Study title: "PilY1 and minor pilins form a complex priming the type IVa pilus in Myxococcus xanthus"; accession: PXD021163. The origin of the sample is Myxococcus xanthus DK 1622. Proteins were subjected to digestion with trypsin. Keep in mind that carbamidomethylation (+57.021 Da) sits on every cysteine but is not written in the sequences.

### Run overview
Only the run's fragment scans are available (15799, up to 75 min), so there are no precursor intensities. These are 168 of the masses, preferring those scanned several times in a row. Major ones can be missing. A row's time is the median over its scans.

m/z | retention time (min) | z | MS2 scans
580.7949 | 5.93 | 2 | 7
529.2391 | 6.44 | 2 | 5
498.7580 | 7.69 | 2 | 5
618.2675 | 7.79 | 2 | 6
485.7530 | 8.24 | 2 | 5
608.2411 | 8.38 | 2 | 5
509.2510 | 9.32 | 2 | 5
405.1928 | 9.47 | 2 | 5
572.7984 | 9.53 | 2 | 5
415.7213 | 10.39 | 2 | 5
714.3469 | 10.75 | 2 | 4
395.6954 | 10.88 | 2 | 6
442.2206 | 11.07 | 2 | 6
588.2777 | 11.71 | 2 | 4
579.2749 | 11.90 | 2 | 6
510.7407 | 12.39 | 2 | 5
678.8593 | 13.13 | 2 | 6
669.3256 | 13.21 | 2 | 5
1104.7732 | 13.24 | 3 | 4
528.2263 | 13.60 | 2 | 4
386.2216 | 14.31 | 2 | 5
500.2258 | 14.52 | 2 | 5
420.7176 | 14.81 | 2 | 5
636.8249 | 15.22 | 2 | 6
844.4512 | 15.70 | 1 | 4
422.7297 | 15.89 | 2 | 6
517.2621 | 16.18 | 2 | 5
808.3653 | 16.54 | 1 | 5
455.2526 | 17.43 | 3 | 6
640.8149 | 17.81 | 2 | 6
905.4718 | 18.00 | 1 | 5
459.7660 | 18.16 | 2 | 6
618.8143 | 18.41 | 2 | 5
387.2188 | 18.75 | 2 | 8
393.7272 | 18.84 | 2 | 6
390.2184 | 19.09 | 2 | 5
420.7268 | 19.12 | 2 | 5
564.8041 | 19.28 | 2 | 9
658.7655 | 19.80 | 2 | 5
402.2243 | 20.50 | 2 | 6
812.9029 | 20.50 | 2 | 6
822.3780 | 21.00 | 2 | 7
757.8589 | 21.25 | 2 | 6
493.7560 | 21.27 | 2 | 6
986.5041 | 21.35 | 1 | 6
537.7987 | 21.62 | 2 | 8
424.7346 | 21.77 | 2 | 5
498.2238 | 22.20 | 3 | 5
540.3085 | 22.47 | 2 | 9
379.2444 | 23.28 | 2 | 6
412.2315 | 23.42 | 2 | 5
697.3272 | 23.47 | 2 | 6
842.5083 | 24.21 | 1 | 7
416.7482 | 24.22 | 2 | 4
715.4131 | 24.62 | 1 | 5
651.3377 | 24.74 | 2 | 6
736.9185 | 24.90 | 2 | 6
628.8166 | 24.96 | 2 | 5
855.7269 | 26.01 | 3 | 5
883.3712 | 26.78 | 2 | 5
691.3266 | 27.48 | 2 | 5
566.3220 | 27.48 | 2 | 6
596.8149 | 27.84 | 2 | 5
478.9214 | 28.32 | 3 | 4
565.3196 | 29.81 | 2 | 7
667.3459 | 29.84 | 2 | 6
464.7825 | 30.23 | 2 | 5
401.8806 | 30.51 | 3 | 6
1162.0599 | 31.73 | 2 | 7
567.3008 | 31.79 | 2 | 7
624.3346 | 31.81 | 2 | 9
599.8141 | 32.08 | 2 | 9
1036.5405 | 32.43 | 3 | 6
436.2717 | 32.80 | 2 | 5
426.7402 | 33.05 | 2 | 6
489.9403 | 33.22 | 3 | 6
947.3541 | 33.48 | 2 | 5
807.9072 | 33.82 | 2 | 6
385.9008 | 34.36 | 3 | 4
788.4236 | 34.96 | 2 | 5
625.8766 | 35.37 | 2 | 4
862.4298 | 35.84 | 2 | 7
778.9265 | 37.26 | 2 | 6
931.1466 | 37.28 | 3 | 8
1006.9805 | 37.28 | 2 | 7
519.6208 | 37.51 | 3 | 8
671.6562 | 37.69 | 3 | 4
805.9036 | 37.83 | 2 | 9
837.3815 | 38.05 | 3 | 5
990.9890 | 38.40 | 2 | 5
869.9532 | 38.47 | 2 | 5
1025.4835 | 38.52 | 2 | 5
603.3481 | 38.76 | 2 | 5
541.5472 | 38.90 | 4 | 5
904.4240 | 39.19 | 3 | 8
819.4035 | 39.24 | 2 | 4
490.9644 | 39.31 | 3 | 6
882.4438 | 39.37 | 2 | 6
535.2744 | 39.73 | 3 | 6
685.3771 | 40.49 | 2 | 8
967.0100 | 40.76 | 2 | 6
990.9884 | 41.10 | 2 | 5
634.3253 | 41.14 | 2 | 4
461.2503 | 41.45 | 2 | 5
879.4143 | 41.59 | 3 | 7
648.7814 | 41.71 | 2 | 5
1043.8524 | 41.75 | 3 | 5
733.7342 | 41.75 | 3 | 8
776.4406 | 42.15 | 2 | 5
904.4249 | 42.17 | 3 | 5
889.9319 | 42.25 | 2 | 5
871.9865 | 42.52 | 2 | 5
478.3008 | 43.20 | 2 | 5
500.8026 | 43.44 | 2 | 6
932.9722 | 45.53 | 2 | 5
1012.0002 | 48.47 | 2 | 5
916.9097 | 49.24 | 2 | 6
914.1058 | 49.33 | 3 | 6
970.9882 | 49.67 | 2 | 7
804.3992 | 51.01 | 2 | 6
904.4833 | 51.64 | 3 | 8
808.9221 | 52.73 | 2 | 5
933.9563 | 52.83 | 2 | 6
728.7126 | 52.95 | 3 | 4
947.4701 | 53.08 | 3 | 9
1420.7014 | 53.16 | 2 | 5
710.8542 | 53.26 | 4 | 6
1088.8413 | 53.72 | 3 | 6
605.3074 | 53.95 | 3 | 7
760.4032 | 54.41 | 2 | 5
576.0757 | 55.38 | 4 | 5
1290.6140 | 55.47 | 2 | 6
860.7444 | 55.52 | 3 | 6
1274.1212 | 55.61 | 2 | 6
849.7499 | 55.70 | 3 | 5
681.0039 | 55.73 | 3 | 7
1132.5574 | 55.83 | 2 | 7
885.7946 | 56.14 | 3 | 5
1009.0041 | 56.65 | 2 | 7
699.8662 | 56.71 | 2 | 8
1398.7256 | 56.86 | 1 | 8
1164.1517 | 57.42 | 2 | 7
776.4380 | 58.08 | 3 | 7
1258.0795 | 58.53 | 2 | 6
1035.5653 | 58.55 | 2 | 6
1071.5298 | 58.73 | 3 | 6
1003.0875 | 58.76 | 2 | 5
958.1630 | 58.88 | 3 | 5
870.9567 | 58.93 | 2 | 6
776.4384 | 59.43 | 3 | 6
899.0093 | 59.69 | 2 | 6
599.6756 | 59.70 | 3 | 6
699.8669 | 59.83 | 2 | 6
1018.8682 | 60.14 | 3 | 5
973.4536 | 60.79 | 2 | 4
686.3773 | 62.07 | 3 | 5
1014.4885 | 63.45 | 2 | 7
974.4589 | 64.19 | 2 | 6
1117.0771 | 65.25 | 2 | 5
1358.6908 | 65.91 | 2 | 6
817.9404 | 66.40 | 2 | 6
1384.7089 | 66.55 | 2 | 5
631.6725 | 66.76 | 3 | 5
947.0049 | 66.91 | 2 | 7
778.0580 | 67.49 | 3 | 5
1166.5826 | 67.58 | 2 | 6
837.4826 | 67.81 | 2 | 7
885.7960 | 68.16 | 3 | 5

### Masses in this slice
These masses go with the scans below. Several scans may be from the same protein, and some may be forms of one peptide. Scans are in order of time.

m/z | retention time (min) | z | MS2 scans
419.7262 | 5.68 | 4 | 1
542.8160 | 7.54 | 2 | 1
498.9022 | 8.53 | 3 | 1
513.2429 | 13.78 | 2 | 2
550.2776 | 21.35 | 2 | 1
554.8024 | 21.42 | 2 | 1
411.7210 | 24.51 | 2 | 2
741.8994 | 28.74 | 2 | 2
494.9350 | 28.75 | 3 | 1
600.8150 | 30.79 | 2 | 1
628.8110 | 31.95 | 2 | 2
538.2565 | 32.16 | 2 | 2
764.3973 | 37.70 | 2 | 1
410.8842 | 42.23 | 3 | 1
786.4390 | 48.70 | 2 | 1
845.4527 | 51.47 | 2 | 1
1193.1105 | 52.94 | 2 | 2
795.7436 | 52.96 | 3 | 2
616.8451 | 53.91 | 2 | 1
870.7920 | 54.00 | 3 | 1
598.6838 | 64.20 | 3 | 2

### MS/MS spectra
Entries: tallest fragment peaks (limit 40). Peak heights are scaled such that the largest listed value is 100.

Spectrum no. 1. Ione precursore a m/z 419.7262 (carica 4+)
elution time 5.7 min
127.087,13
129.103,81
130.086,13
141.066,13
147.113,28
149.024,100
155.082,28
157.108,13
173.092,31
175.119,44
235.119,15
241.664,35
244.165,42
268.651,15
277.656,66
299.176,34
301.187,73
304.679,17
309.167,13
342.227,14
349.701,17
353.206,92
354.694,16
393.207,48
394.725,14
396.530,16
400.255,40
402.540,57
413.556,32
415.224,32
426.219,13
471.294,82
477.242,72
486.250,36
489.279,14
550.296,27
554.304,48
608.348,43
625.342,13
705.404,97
Assigned peaks:
m/z 147.113: y1+ +K
m/z 244.165: y2+ +P
m/z 301.187: y3+ +G
m/z 400.255: y4+ +V
m/z 471.294: y5+ +A
m/z 608.348: y6+ +H
m/z 304.679: y6++
m/z 705.404: y7+ +P
m/z 353.206: y7++
m/z 342.227: b3+ +RKG
m/z 554.304: b5+ +PD
m/z 277.656: b5++
m/z 625.342: b6+ +A
m/z 486.250: b10++
m/z 402.540: b12+++ +PH
m/z 426.219: b13+++ +A
m/z 129.103: y1-H2O+
m/z 130.086: y1-NH3+
m/z 394.725: y8-H2O++
m/z 268.651: b5-H2O++
m/z 354.694: b7-H2O++
m/z 477.242: b10-H2O++
m/z 415.224: parent-H2O++++
m/z 127.087: internal GP-CO
m/z 155.082: internal GP
m/z 173.092: internal AT
m/z 235.119: internal PH
Assignment: RKGPDATSGTPHAVGPK (firm, 99%)

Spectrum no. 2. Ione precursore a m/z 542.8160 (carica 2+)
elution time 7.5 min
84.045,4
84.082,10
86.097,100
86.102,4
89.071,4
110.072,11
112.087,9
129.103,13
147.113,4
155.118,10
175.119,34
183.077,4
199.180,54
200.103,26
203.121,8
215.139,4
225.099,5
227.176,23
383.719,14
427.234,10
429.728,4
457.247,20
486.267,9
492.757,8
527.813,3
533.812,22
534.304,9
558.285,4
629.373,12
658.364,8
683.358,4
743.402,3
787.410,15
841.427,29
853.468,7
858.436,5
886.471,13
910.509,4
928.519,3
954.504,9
Assigned peaks:
m/z 175.119: y1+ +R
m/z 457.247: y5+
m/z 429.728: y9++
m/z 486.267: y10++ +L
m/z 227.176: b2+ +IL
m/z 910.509: b10+
m/z 683.358: y7-NH3+
m/z 841.427: y9-NH3+
m/z 954.504: y10-NH3+
m/z 199.180: a2+
m/z 533.812: parent-H2O++
m/z 534.304: parent-NH3++
m/z 86.097: imm L/I
m/z 112.087: imm R-NH3
Assignment: ILSASRPGGAR (good, 90%)

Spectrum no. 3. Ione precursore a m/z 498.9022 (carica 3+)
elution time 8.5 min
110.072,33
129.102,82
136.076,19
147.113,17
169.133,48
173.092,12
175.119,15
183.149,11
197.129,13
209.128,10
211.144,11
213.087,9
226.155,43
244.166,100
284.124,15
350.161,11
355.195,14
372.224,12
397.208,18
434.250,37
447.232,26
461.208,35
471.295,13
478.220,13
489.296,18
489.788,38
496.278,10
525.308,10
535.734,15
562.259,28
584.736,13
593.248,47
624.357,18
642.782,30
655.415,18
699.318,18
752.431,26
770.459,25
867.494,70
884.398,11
Assigned peaks:
m/z 175.119: y1+ +R
m/z 447.232: y4+ +GSQ
m/z 562.259: y5+ +D
m/z 699.318: y6+ +H
m/z 350.161: y6++
m/z 884.398: y8+ +NA
m/z 478.220: y9++ +A
m/z 535.734: y10++ +D
m/z 593.248: y11++ +D
m/z 642.782: y12++ +V
m/z 461.208: y13+++ +P
m/z 211.144: b2+ +LP
m/z 584.736: y11-NH3++
m/z 183.149: a2+
m/z 110.072: imm H
Assignment: LPVDDANAHDGSQR (firm, 99%)
Likely also present: KPDAIVQPK [z=2] - y1+ 147.113, b2+ 226.155, y2+ 244.166, y3+ 372.224, y4+ 471.295, y6+ 655.415, b7+ 752.431, y8+ 867.494

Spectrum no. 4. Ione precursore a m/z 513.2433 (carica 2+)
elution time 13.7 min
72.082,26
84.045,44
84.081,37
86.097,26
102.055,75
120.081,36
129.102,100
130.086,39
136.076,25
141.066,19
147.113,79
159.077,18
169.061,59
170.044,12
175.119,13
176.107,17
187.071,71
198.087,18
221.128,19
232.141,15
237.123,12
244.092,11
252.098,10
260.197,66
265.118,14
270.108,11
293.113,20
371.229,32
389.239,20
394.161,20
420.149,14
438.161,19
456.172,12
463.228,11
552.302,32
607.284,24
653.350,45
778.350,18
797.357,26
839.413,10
Assigned peaks:
m/z 147.113: y1+ +K
m/z 260.197: y2+ +I
m/z 389.239: y3+ +E
m/z 552.302: y4+ +Y
m/z 653.350: y5+ +T
m/z 839.413: y7+ +GE
m/z 187.071: b2+ +EG
m/z 244.092: b3+ +G
m/z 129.102: y1-H2O+
m/z 130.086: y1-NH3+
m/z 371.229: y3-H2O+
m/z 169.061: b2-H2O+
m/z 456.172: b5-H2O+
m/z 102.055: a1+
m/z 159.077: a2+
m/z 237.123: internal TY-CO
m/z 265.118: internal TY
m/z 293.113: internal YE
m/z 394.161: internal ETY
m/z 84.045: imm E-H2O
m/z 84.081: imm K-NH3
m/z 86.097: imm L/I
m/z 136.076: imm Y
Assignment: EGGETYEIK (firm, 99%)

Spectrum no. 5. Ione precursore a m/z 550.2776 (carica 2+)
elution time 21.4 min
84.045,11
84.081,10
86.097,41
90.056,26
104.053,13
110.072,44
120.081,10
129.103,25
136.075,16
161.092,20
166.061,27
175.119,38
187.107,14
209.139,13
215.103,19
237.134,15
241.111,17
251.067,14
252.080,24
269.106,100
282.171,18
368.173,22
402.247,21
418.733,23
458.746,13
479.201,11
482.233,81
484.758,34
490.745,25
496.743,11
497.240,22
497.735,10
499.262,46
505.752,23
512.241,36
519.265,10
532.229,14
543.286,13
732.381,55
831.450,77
Assigned peaks:
m/z 175.119: y1+ +R
m/z 519.265: y4+ +NMV
m/z 732.381: y6+ +NV
m/z 831.450: y7+ +V
m/z 484.758: y8++ +H
m/z 269.106: b2+ +MH
m/z 368.173: b3+ +V
m/z 241.111: a2+
m/z 104.053: imm M
m/z 110.072: imm H
Assignment: MHVNVNMVR (firm, 99%)

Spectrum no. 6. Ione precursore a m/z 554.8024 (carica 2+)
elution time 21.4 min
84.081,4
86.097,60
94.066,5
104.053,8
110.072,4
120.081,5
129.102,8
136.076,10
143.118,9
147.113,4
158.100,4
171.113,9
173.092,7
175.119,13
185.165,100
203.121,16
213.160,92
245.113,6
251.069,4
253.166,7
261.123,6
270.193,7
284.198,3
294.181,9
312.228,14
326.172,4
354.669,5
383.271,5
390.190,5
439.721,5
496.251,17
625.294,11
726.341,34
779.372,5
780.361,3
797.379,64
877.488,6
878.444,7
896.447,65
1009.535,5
Assigned peaks:
m/z 175.119: y1+ +R
m/z 496.251: y4+ +TGY
m/z 625.294: y5+ +E
m/z 726.341: y6+ +T
m/z 797.379: y7+ +A
m/z 896.447: y8+ +V
m/z 1009.535: y9+ +L
m/z 213.160: b2+ +VL
m/z 312.228: b3+ +V
m/z 354.669: y6-H2O++
m/z 779.372: y7-H2O+
m/z 390.190: y7-H2O++
m/z 878.444: y8-H2O+
m/z 439.721: y8-H2O++
m/z 185.165: a2+
m/z 143.118: internal VA-CO
m/z 171.113: internal VA
m/z 173.092: internal AT
m/z 284.198: internal LVA
m/z 86.097: imm L/I
m/z 136.076: imm Y
Assignment: VLVATETGYR (firm, 99%)

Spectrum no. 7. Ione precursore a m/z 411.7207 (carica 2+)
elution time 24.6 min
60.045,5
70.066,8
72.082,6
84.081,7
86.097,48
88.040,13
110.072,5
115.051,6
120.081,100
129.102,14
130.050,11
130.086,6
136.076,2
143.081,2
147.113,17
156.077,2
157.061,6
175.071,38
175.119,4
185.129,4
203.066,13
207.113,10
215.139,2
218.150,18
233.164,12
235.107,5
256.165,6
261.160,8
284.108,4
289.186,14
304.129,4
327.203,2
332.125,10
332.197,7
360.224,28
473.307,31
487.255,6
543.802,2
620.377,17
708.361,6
Assigned peaks:
m/z 147.113: y1+ +K
m/z 218.150: y2+ +A
m/z 289.186: y3+ +A
m/z 360.224: y4+ +A
m/z 473.307: y5+ +L
m/z 620.377: y6+ +F
m/z 203.066: b2+ +DS
m/z 129.102: y1-H2O+
m/z 130.086: y1-NH3+
m/z 332.125: b3-H2O+
m/z 88.040: a1+
m/z 175.071: a2+
m/z 143.081: internal AA
m/z 185.129: internal LA
m/z 207.113: internal SF-CO
m/z 233.164: internal FL-CO
m/z 235.107: internal SF
m/z 256.165: internal LAA
m/z 261.160: internal FL
m/z 327.203: internal LAAA
m/z 332.197: internal FLA
m/z 60.045: imm S
m/z 84.081: imm K-NH3
m/z 86.097: imm L/I
m/z 120.081: imm F
Assignment: DSFLAAAK (firm, 99%)

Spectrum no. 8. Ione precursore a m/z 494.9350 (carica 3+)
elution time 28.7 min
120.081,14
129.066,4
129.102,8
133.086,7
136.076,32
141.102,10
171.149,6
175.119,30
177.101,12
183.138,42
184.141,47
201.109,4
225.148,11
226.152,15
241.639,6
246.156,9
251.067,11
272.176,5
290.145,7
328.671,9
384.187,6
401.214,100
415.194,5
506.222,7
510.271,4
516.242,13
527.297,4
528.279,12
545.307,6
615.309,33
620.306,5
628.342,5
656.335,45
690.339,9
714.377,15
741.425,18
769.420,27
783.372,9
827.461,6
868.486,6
Assigned peaks:
m/z 175.119: y1+ +R
m/z 401.214: y3+ +PE
m/z 201.109: y3++
m/z 516.242: y4+ +D
m/z 615.309: y5+ +V
m/z 714.377: y6+ +V
m/z 827.461: y7+ +I
m/z 415.194: b3+ +ERE
m/z 528.279: b4+ +I
m/z 656.335: b5+ +Q
m/z 328.671: b5++
m/z 769.420: b6+ +I
m/z 868.486: b7+ +V
m/z 384.187: y3-NH3+
m/z 510.271: b4-H2O+
m/z 628.342: a5+
m/z 741.425: a6+
m/z 527.297: internal REIQ
Assignment: EREIQIVVDPER (firm, 99%)

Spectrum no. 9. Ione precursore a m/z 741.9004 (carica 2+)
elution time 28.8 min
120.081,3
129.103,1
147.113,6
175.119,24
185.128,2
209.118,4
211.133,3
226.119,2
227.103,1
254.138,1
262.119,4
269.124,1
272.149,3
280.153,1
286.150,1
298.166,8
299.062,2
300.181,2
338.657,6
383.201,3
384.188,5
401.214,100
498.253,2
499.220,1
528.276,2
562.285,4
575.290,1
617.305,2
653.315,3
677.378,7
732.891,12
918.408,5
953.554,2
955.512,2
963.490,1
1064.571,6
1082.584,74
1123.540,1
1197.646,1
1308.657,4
Same neutral mass as scan 8, in a different charge state and at about the same time. The peaks in common include scan 8's b4+, y1+ and y3+.
Assigned peaks:
m/z 175.119: y1+ +R
m/z 401.214: y3+ +PE
m/z 955.512: y8+
m/z 1197.646: y10+ +EI
m/z 677.378: y11++ +R
m/z 286.150: b2+ +ER
m/z 528.276: b4+ +EI
m/z 1082.584: b9+
m/z 383.201: y3-H2O+
m/z 384.188: y3-NH3+
m/z 499.220: y4-NH3+
m/z 269.124: b2-NH3+
m/z 1064.571: b9-H2O+
m/z 732.891: parent-H2O++
m/z 227.103: internal PE
Assignment: EREIQIVVDPER (good, 90%)

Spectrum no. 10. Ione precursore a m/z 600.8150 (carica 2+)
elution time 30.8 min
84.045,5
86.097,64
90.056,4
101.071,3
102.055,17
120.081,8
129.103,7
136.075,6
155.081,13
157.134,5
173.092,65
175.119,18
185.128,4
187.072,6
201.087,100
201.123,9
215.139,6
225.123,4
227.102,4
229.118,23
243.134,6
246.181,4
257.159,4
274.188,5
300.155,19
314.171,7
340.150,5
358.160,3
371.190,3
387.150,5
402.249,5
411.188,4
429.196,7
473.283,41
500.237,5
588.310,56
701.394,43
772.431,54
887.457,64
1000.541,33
Assigned peaks:
m/z 175.119: y1+ +R
m/z 274.188: y2+ +V
m/z 402.249: y3+ +Q
m/z 473.283: y4+ +A
m/z 588.310: y5+ +D
m/z 701.394: y6+ +L
m/z 772.431: y7+ +A
m/z 887.457: y8+ +D
m/z 1000.541: y9+ +L
m/z 201.087: b2+ +AE
m/z 314.171: b3+ +L
m/z 429.196: b4+ +D
m/z 500.237: b5+ +A
m/z 257.159: y2-NH3+
m/z 411.188: b4-H2O+
m/z 173.092: a2+
m/z 157.134: internal AL-CO
m/z 185.128: internal AL
m/z 187.072: internal DA
m/z 201.123: internal LD-CO
m/z 215.139: internal EL-CO
m/z 225.123: internal EL-H2O
m/z 229.118: internal LD
m/z 243.134: internal EL
m/z 300.155: internal LDA
m/z 340.150: internal ELD-H2O
m/z 358.160: internal ELD
m/z 371.190: internal ALDA
m/z 84.045: imm E-H2O
m/z 86.097: imm L/I
m/z 101.071: imm Q
m/z 102.055: imm E
Assignment: AELDALDAQVR (firm, 99%)

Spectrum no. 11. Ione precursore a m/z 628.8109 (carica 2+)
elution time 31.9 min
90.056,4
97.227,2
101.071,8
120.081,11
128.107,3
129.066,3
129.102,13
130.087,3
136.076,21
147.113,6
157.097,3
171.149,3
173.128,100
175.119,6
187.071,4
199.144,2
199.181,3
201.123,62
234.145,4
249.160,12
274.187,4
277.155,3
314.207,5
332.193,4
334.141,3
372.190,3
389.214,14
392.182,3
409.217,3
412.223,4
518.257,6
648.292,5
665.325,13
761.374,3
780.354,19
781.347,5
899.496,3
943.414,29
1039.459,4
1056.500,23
Assigned peaks:
m/z 147.113: y1+ +K
m/z 332.193: y3+ +NA
m/z 389.214: y4+ +G
m/z 518.257: y5+ +E
m/z 665.325: y6+ +F
m/z 780.354: y7+ +D
m/z 943.414: y8+ +Y
m/z 1056.500: y9+ +I
m/z 201.123: b2+ +TV
m/z 314.207: b3+ +I
m/z 129.102: y1-H2O+
m/z 130.087: y1-NH3+
m/z 372.190: y4-NH3+
m/z 648.292: y6-NH3+
m/z 173.128: a2+
m/z 187.071: internal EG
m/z 249.160: internal IY-CO
m/z 277.155: internal IY
m/z 334.141: internal FEG
m/z 392.182: internal IYD
m/z 120.081: imm F
m/z 136.076: imm Y
Assignment: TVIYDFEGNAK (firm, 99%)

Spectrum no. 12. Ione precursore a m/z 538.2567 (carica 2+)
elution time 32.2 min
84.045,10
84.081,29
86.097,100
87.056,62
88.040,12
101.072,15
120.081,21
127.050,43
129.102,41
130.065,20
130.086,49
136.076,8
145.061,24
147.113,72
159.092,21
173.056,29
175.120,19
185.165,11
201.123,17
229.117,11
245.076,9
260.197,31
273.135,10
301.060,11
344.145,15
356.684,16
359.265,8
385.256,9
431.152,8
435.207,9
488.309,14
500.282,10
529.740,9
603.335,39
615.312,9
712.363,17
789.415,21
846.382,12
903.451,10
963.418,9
Assigned peaks:
m/z 147.113: y1+ +K
m/z 260.197: y2+ +I
m/z 359.265: y3+ +V
m/z 488.309: y4+ +E
m/z 603.335: y5+ +D
m/z 789.415: y6+ +W
m/z 903.451: y7+ +N
m/z 173.056: b2+ +GD
m/z 129.102: y1-H2O+
m/z 130.086: y1-NH3+
m/z 145.061: a2+
m/z 529.740: parent-NH3++
m/z 201.123: internal EV-CO
m/z 229.117: internal EV
m/z 245.076: internal DE
m/z 344.145: internal DEV
m/z 84.045: imm E-H2O
m/z 84.081: imm K-NH3
m/z 86.097: imm L/I
m/z 87.056: imm N
m/z 88.040: imm D
m/z 159.092: imm W
Assignment: GDNWDEVIK (firm, 99%)

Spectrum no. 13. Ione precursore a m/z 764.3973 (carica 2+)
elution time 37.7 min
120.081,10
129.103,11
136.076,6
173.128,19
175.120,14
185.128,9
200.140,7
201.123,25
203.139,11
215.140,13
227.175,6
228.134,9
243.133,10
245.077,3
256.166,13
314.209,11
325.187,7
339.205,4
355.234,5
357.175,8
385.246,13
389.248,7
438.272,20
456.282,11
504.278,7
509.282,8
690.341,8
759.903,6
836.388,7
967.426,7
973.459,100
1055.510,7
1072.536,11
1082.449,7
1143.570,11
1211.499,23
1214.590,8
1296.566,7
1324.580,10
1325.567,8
Assigned peaks:
m/z 175.120: y1+ +R
m/z 389.248: y3+ +IT
m/z 504.278: y4+ +D
m/z 690.341: y6+ +AD
m/z 973.459: y9+ +PAD
m/z 1072.536: y10+ +V
m/z 1143.570: y11+ +A
m/z 1214.590: y12+ +A
m/z 201.123: b2+ +TV
m/z 314.209: b3+ +L
m/z 385.246: b4+ +A
m/z 456.282: b5+ +A
m/z 1055.510: y10-NH3+
m/z 438.272: b5-H2O+
m/z 173.128: a2+
m/z 185.128: internal LA
m/z 215.140: internal IT
m/z 256.166: internal LAA
m/z 339.205: internal AAVP
m/z 355.234: internal VLAA
Assignment: TVLAAVPADADDITR (good, 90%)

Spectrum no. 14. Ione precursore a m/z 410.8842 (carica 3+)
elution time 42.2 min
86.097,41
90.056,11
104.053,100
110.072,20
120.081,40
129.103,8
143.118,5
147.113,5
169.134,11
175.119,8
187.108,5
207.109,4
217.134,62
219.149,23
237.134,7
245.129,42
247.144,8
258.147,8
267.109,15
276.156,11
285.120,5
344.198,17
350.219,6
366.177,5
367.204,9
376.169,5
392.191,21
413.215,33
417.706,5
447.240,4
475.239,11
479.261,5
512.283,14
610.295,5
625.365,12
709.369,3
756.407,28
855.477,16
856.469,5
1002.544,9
Assigned peaks:
m/z 147.113: y1+ +K
m/z 276.156: y2+ +E
m/z 413.215: y3+ +H
m/z 207.109: y3++
m/z 512.283: y4+ +V
m/z 625.365: y5+ +L
m/z 756.407: y6+ +M
m/z 855.477: y7+ +V
m/z 1002.544: y8+ +F
m/z 367.204: y9+++ +P
m/z 376.169: b3+ +MPF
m/z 475.239: b4+ +V
m/z 129.103: y1-H2O+
m/z 258.147: y2-H2O+
m/z 447.240: a4+
m/z 217.134: internal PF-CO
m/z 219.149: internal FV-CO
m/z 237.134: internal VH
m/z 245.129: internal PF
m/z 247.144: internal FV
m/z 267.109: internal HE
m/z 344.198: internal PFV
m/z 350.219: internal LVH
m/z 366.177: internal VHE
m/z 479.261: internal LVHE
m/z 86.097: imm L/I
m/z 104.053: imm M
m/z 110.072: imm H
m/z 120.081: imm F
Assignment: MPFVMLVHEK (firm, 99%)

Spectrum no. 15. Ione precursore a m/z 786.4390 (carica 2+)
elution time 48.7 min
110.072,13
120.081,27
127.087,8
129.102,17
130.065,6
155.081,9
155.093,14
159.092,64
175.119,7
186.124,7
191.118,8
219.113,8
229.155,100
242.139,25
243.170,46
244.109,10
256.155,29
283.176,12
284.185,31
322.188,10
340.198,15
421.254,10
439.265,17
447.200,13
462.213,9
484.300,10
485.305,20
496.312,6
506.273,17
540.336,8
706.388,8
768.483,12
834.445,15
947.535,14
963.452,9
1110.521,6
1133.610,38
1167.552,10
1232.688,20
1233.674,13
Assigned peaks:
m/z 175.119: y1+ +R
m/z 506.273: y4+ +PFS
m/z 706.388: y6+ +SL
m/z 834.445: y7+ +Q
m/z 947.535: y8+ +L
m/z 1133.610: y9+ +W
m/z 1232.688: y10+ +V
m/z 155.081: b2+ +GP
m/z 340.198: b4+ +GK
m/z 439.265: b5+ +V
m/z 322.188: b4-H2O+
m/z 421.254: b5-H2O+
m/z 127.087: a2+
m/z 283.176: internal PGK
m/z 120.081: imm F
m/z 159.092: imm W
Assignment: GPGKVWLQSLPFSR (firm, 99%)

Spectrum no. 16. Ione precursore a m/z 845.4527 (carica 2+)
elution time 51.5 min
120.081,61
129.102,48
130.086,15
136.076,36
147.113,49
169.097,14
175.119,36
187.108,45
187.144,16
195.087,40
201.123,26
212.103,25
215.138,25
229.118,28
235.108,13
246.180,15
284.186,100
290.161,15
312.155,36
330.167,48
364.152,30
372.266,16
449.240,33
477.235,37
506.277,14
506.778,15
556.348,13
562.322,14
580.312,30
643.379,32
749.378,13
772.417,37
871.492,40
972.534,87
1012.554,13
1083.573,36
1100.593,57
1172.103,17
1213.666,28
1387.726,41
Assigned peaks:
m/z 147.113: y1+ +K
m/z 246.180: y2+ +V
m/z 556.348: y6+
m/z 643.379: y7+ +S
m/z 772.417: y8+ +E
m/z 871.492: y9+ +V
m/z 972.534: y10+ +T
m/z 1100.593: y11+ +Q
m/z 1213.666: y12+ +L
m/z 215.138: b2+ +LT
m/z 330.167: b3+ +D
m/z 477.235: b4+ +F
m/z 129.102: y1-H2O+
m/z 130.086: y1-NH3+
m/z 1083.573: y11-NH3+
m/z 312.155: b3-H2O+
m/z 187.144: a2+
m/z 449.240: a4+
m/z 201.123: internal TV
m/z 212.103: internal GPG
m/z 229.118: internal VE
m/z 364.152: internal TDF
m/z 120.081: imm F
Assignment: LTDFLQTVESGPGVVK (firm, 99%)

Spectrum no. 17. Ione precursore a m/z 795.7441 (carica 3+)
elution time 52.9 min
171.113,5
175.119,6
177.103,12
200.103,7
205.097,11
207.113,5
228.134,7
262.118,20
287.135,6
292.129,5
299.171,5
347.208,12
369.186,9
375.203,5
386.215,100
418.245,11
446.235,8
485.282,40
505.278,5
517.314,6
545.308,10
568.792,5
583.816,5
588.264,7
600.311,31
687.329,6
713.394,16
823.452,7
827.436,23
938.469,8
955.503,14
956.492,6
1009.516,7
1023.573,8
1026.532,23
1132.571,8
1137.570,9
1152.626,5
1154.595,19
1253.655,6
Assigned peaks:
m/z 175.119: y1+ +R
m/z 386.215: y4+ +PGG
m/z 485.282: y5+ +V
m/z 600.311: y6+ +D
m/z 713.394: y7+ +L
m/z 827.436: y8+ +N
m/z 955.503: y9+ +Q
m/z 1026.532: y10+ +A
m/z 1154.595: y11+ +Q
m/z 1253.655: y12+ +V
m/z 205.097: b2+ +GF
m/z 262.118: b3+ +G
m/z 375.203: b4+ +L
m/z 446.235: b5+ +A
m/z 545.308: b6+ +V
m/z 1132.571: b12+
m/z 369.186: y4-NH3+
m/z 938.469: y9-NH3+
m/z 1009.516: y10-NH3+
m/z 1137.570: y11-NH3+
m/z 568.792: y11-H2O++
m/z 177.103: a2+
m/z 347.208: a4+
m/z 418.245: a5+
m/z 517.314: a6+
m/z 171.113: internal GL
m/z 200.103: internal QA
m/z 228.134: internal VQ
m/z 287.135: internal SQA
m/z 299.171: internal QAV
Assignment: GFGLAVSDVSQAVQAQNLDVPGGR (firm, 99%)

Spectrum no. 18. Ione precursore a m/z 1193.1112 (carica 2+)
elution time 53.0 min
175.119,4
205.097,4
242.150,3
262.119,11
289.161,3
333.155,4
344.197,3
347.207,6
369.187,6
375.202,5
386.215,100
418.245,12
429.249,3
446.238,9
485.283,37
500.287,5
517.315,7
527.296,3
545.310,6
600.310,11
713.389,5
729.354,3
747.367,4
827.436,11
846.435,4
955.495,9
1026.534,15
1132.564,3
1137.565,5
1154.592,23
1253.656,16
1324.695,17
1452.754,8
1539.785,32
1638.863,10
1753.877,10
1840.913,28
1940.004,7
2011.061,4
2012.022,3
Same neutral mass as scan 17, in a different charge state and at about the same time. Recurring here: that scan's y5+, y6+, y7+, y8+, y9+, y10+, y11+ and y12+.
Assigned peaks:
m/z 175.119: y1+ +R
m/z 289.161: y3+ +GG
m/z 386.215: y4+ +P
m/z 485.283: y5+ +V
m/z 600.310: y6+ +D
m/z 713.389: y7+ +L
m/z 827.436: y8+ +N
m/z 955.495: y9+ +Q
m/z 1026.534: y10+ +A
m/z 1154.592: y11+ +Q
m/z 1253.656: y12+ +V
m/z 1324.695: y13+ +A
m/z 1452.754: y14+ +Q
m/z 1539.785: y15+ +S
m/z 1638.863: y16+ +V
m/z 1753.877: y17+ +D
m/z 1840.913: y18+ +S
m/z 205.097: b2+ +GF
m/z 262.119: b3+ +G
m/z 375.202: b4+ +L
m/z 446.238: b5+ +A
m/z 545.310: b6+ +V
m/z 747.367: b8+ +SD
m/z 846.435: b9+ +V
m/z 1132.564: b12+ +SQA
m/z 369.187: y4-NH3+
m/z 1137.565: y11-NH3+
m/z 527.296: b6-H2O+
m/z 729.354: b8-H2O+
m/z 347.207: a4+
m/z 418.245: a5+
m/z 517.315: a6+
m/z 242.150: internal GLA
Assignment: GFGLAVSDVSQAVQAQNLDVPGGR (firm, 99%)

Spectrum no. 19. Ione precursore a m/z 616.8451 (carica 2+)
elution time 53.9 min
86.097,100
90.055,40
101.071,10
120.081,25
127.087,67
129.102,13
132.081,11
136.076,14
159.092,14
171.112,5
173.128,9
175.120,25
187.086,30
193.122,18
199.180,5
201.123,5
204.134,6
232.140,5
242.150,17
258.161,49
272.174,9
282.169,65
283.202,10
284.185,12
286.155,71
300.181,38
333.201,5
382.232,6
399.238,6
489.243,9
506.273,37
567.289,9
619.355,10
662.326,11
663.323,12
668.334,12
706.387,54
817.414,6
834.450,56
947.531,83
Compared with scan 15, the neutral mass is about 339.19 Da lighter. Recurring here: scan 15's y1+, y4+, y6+, y7+ and y8+.
Assigned peaks:
m/z 175.120: y1+ +R
m/z 506.273: y4+ +PFS
m/z 619.355: y5+ +L
m/z 706.387: y6+ +S
m/z 834.450: y7+ +Q
m/z 947.531: y8+ +L
m/z 286.155: b2+ +VW
m/z 399.238: b3+ +L
m/z 489.243: y4-NH3+
m/z 817.414: y7-NH3+
m/z 258.161: a2+
m/z 173.128: internal SL-CO
m/z 201.123: internal SL
m/z 242.150: internal LQ
m/z 86.097: imm L/I
m/z 101.071: imm Q
m/z 120.081: imm F
m/z 159.092: imm W
Assignment: VWLQSLPFSR (firm, 99%)

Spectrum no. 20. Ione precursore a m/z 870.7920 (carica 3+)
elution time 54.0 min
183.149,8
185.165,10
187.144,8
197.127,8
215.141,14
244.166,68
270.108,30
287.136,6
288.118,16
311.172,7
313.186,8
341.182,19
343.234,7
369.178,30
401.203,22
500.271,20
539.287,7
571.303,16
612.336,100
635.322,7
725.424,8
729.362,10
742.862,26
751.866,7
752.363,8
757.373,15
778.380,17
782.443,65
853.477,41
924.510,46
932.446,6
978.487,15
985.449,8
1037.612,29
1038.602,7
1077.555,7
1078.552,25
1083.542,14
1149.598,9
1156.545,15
Assigned peaks:
m/z 244.166: y2+ +PK
m/z 343.234: y3+ +V
m/z 612.336: y6+ +PGD
m/z 725.424: y7+ +L
m/z 782.443: y8+ +G
m/z 853.477: y9+ +A
m/z 924.510: y10+ +A
m/z 1037.612: y11+ +L
m/z 215.141: b2+ +LT
m/z 401.203: b4+ +AD
m/z 500.271: b5+ +V
m/z 571.303: b6+ +A
m/z 757.373: b8+ +AD
m/z 197.127: b2-H2O+
m/z 1156.545: b13-H2O+
m/z 187.144: a2+
m/z 270.108: internal PGD
m/z 287.136: internal NTA
m/z 288.118: internal TAD
m/z 313.186: internal LAAG
m/z 369.178: internal PGDV
Assignment: LTADVAADGTSATLNTALAAGLPGDVPK (good, 90%)

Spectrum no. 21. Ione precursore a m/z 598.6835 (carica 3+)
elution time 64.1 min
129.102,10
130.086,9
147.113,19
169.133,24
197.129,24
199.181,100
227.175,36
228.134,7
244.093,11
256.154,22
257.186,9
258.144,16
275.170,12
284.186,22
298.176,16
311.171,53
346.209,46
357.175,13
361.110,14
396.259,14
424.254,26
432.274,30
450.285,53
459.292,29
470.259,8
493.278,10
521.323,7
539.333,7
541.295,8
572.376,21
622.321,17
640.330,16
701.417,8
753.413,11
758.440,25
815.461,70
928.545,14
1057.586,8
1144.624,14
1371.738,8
Assigned peaks:
m/z 147.113: y1+ +K
m/z 275.170: y2+ +Q
m/z 346.209: y3+ +A
m/z 459.292: y4+ +I
m/z 572.376: y5+ +L
m/z 701.417: y6+ +E
m/z 758.440: y7+ +G
m/z 815.461: y8+ +G
m/z 928.545: y9+ +L
m/z 1057.586: y10+ +E
m/z 1144.624: y11+ +S
m/z 1371.738: y13+ +NL
m/z 227.175: b2+ +II
m/z 129.102: y1-H2O+
m/z 130.086: y1-NH3+
m/z 258.144: y2-NH3+
m/z 199.181: a2+
m/z 169.133: internal PV-CO
m/z 197.129: internal PV
m/z 228.134: internal NL
m/z 244.093: internal GGE
m/z 311.171: internal PVN
m/z 357.175: internal ELGG
m/z 424.254: internal IPVN
m/z 640.330: internal PVNLSE
Assignment: IIPVNLSELGGELIAQK (firm, 99%)

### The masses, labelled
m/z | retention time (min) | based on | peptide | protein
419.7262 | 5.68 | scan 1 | RKGPDATSGTPHAVGPK | RND transporter, hydrophobe/amphiphile efflux-1 (HAE1) family (Q1D847)
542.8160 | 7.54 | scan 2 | ILSASRPGGAR | TIGR00266 family protein (Q1DF90)
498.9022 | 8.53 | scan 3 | LPVDDANAHDGSQR | Lipoprotein (Q1D930)
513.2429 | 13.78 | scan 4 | EGGETYEIK | RND transporter, hydrophobe/amphiphile efflux-1 (HAE1) family (Q1D847)
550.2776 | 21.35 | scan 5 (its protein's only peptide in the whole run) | MHVNVNMVR | ilvE (rests on one peptide)
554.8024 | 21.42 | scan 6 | VLVATETGYR | RND transporter, hydrophobe/amphiphile efflux-1 (HAE1) family (Q1D847)
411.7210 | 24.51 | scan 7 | DSFLAAAK | TIGR00266 family protein (Q1DF90)
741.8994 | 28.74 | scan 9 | EREIQIVVDPER | RND transporter, hydrophobe/amphiphile efflux-1 (HAE1) family (Q1D847)
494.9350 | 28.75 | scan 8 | EREIQIVVDPER | RND transporter, hydrophobe/amphiphile efflux-1 (HAE1) family (Q1D847)
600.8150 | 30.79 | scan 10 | AELDALDAQVR | RND transporter, hydrophobe/amphiphile efflux-1 (HAE1) family (Q1D847)
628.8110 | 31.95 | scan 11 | TVIYDFEGNAK | RND transporter, hydrophobe/amphiphile efflux-1 (HAE1) family (Q1D847)
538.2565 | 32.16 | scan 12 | GDNWDEVIK | RND transporter, hydrophobe/amphiphile efflux-1 (HAE1) family (Q1D847)
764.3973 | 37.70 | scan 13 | TVLAAVPADADDITR | Dipeptidyl-peptidase (Q1D9F6)
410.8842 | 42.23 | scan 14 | MPFVMLVHEK | Prepilin-type N-terminal cleavage/methylation domain protein (Q1DCJ9)
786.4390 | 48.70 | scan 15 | GPGKVWLQSLPFSR | TIGR00266 family protein (Q1DF90)
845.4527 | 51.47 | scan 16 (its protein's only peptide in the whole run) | LTDFLQTVESGPGVVK | General secretion pathway protein M (Q1D9F1) (rests on one peptide)
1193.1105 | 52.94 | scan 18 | GFGLAVSDVSQAVQAQNLDVPGGR | RND transporter, hydrophobe/amphiphile efflux-1 (HAE1) family (Q1D847)
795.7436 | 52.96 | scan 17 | GFGLAVSDVSQAVQAQNLDVPGGR | RND transporter, hydrophobe/amphiphile efflux-1 (HAE1) family (Q1D847)
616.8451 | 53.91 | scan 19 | VWLQSLPFSR | TIGR00266 family protein (Q1DF90)
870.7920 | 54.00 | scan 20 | LTADVAADGTSATLNTALAAGLPGDVPK | Prepilin-type N-terminal cleavage/methylation domain protein (Q1DCJ9)
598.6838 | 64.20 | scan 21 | IIPVNLSELGGELIAQK | TIGR00266 family protein (Q1DF90)

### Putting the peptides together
- Scans 1, 4, 6, 8, 9, 10, 11, 12, 17 and 18: 8 peptides of RND transporter, hydrophobe/amphiphile efflux-1 (HAE1) family (MXAN_2967, Q1D847). These scans cover residues 178-189, 192-215, 502-511, 572-582, 664-672, 738-746, 829-839 and 1013-1029 of its 1046 residues.
- Scans 2, 7, 15, 19 and 21: 5 peptides of TIGR00266 family protein (MXAN_0412, Q1DF90). These scans cover residues 102-126, 219-232 and 237-247 of its 265 residues.
- Scans 14 and 20: 2 peptides of Prepilin-type N-terminal cleavage/methylation domain protein (MXAN_1367, Q1DCJ9). These scans cover residues 167-194 and 203-212 of its 395 residues.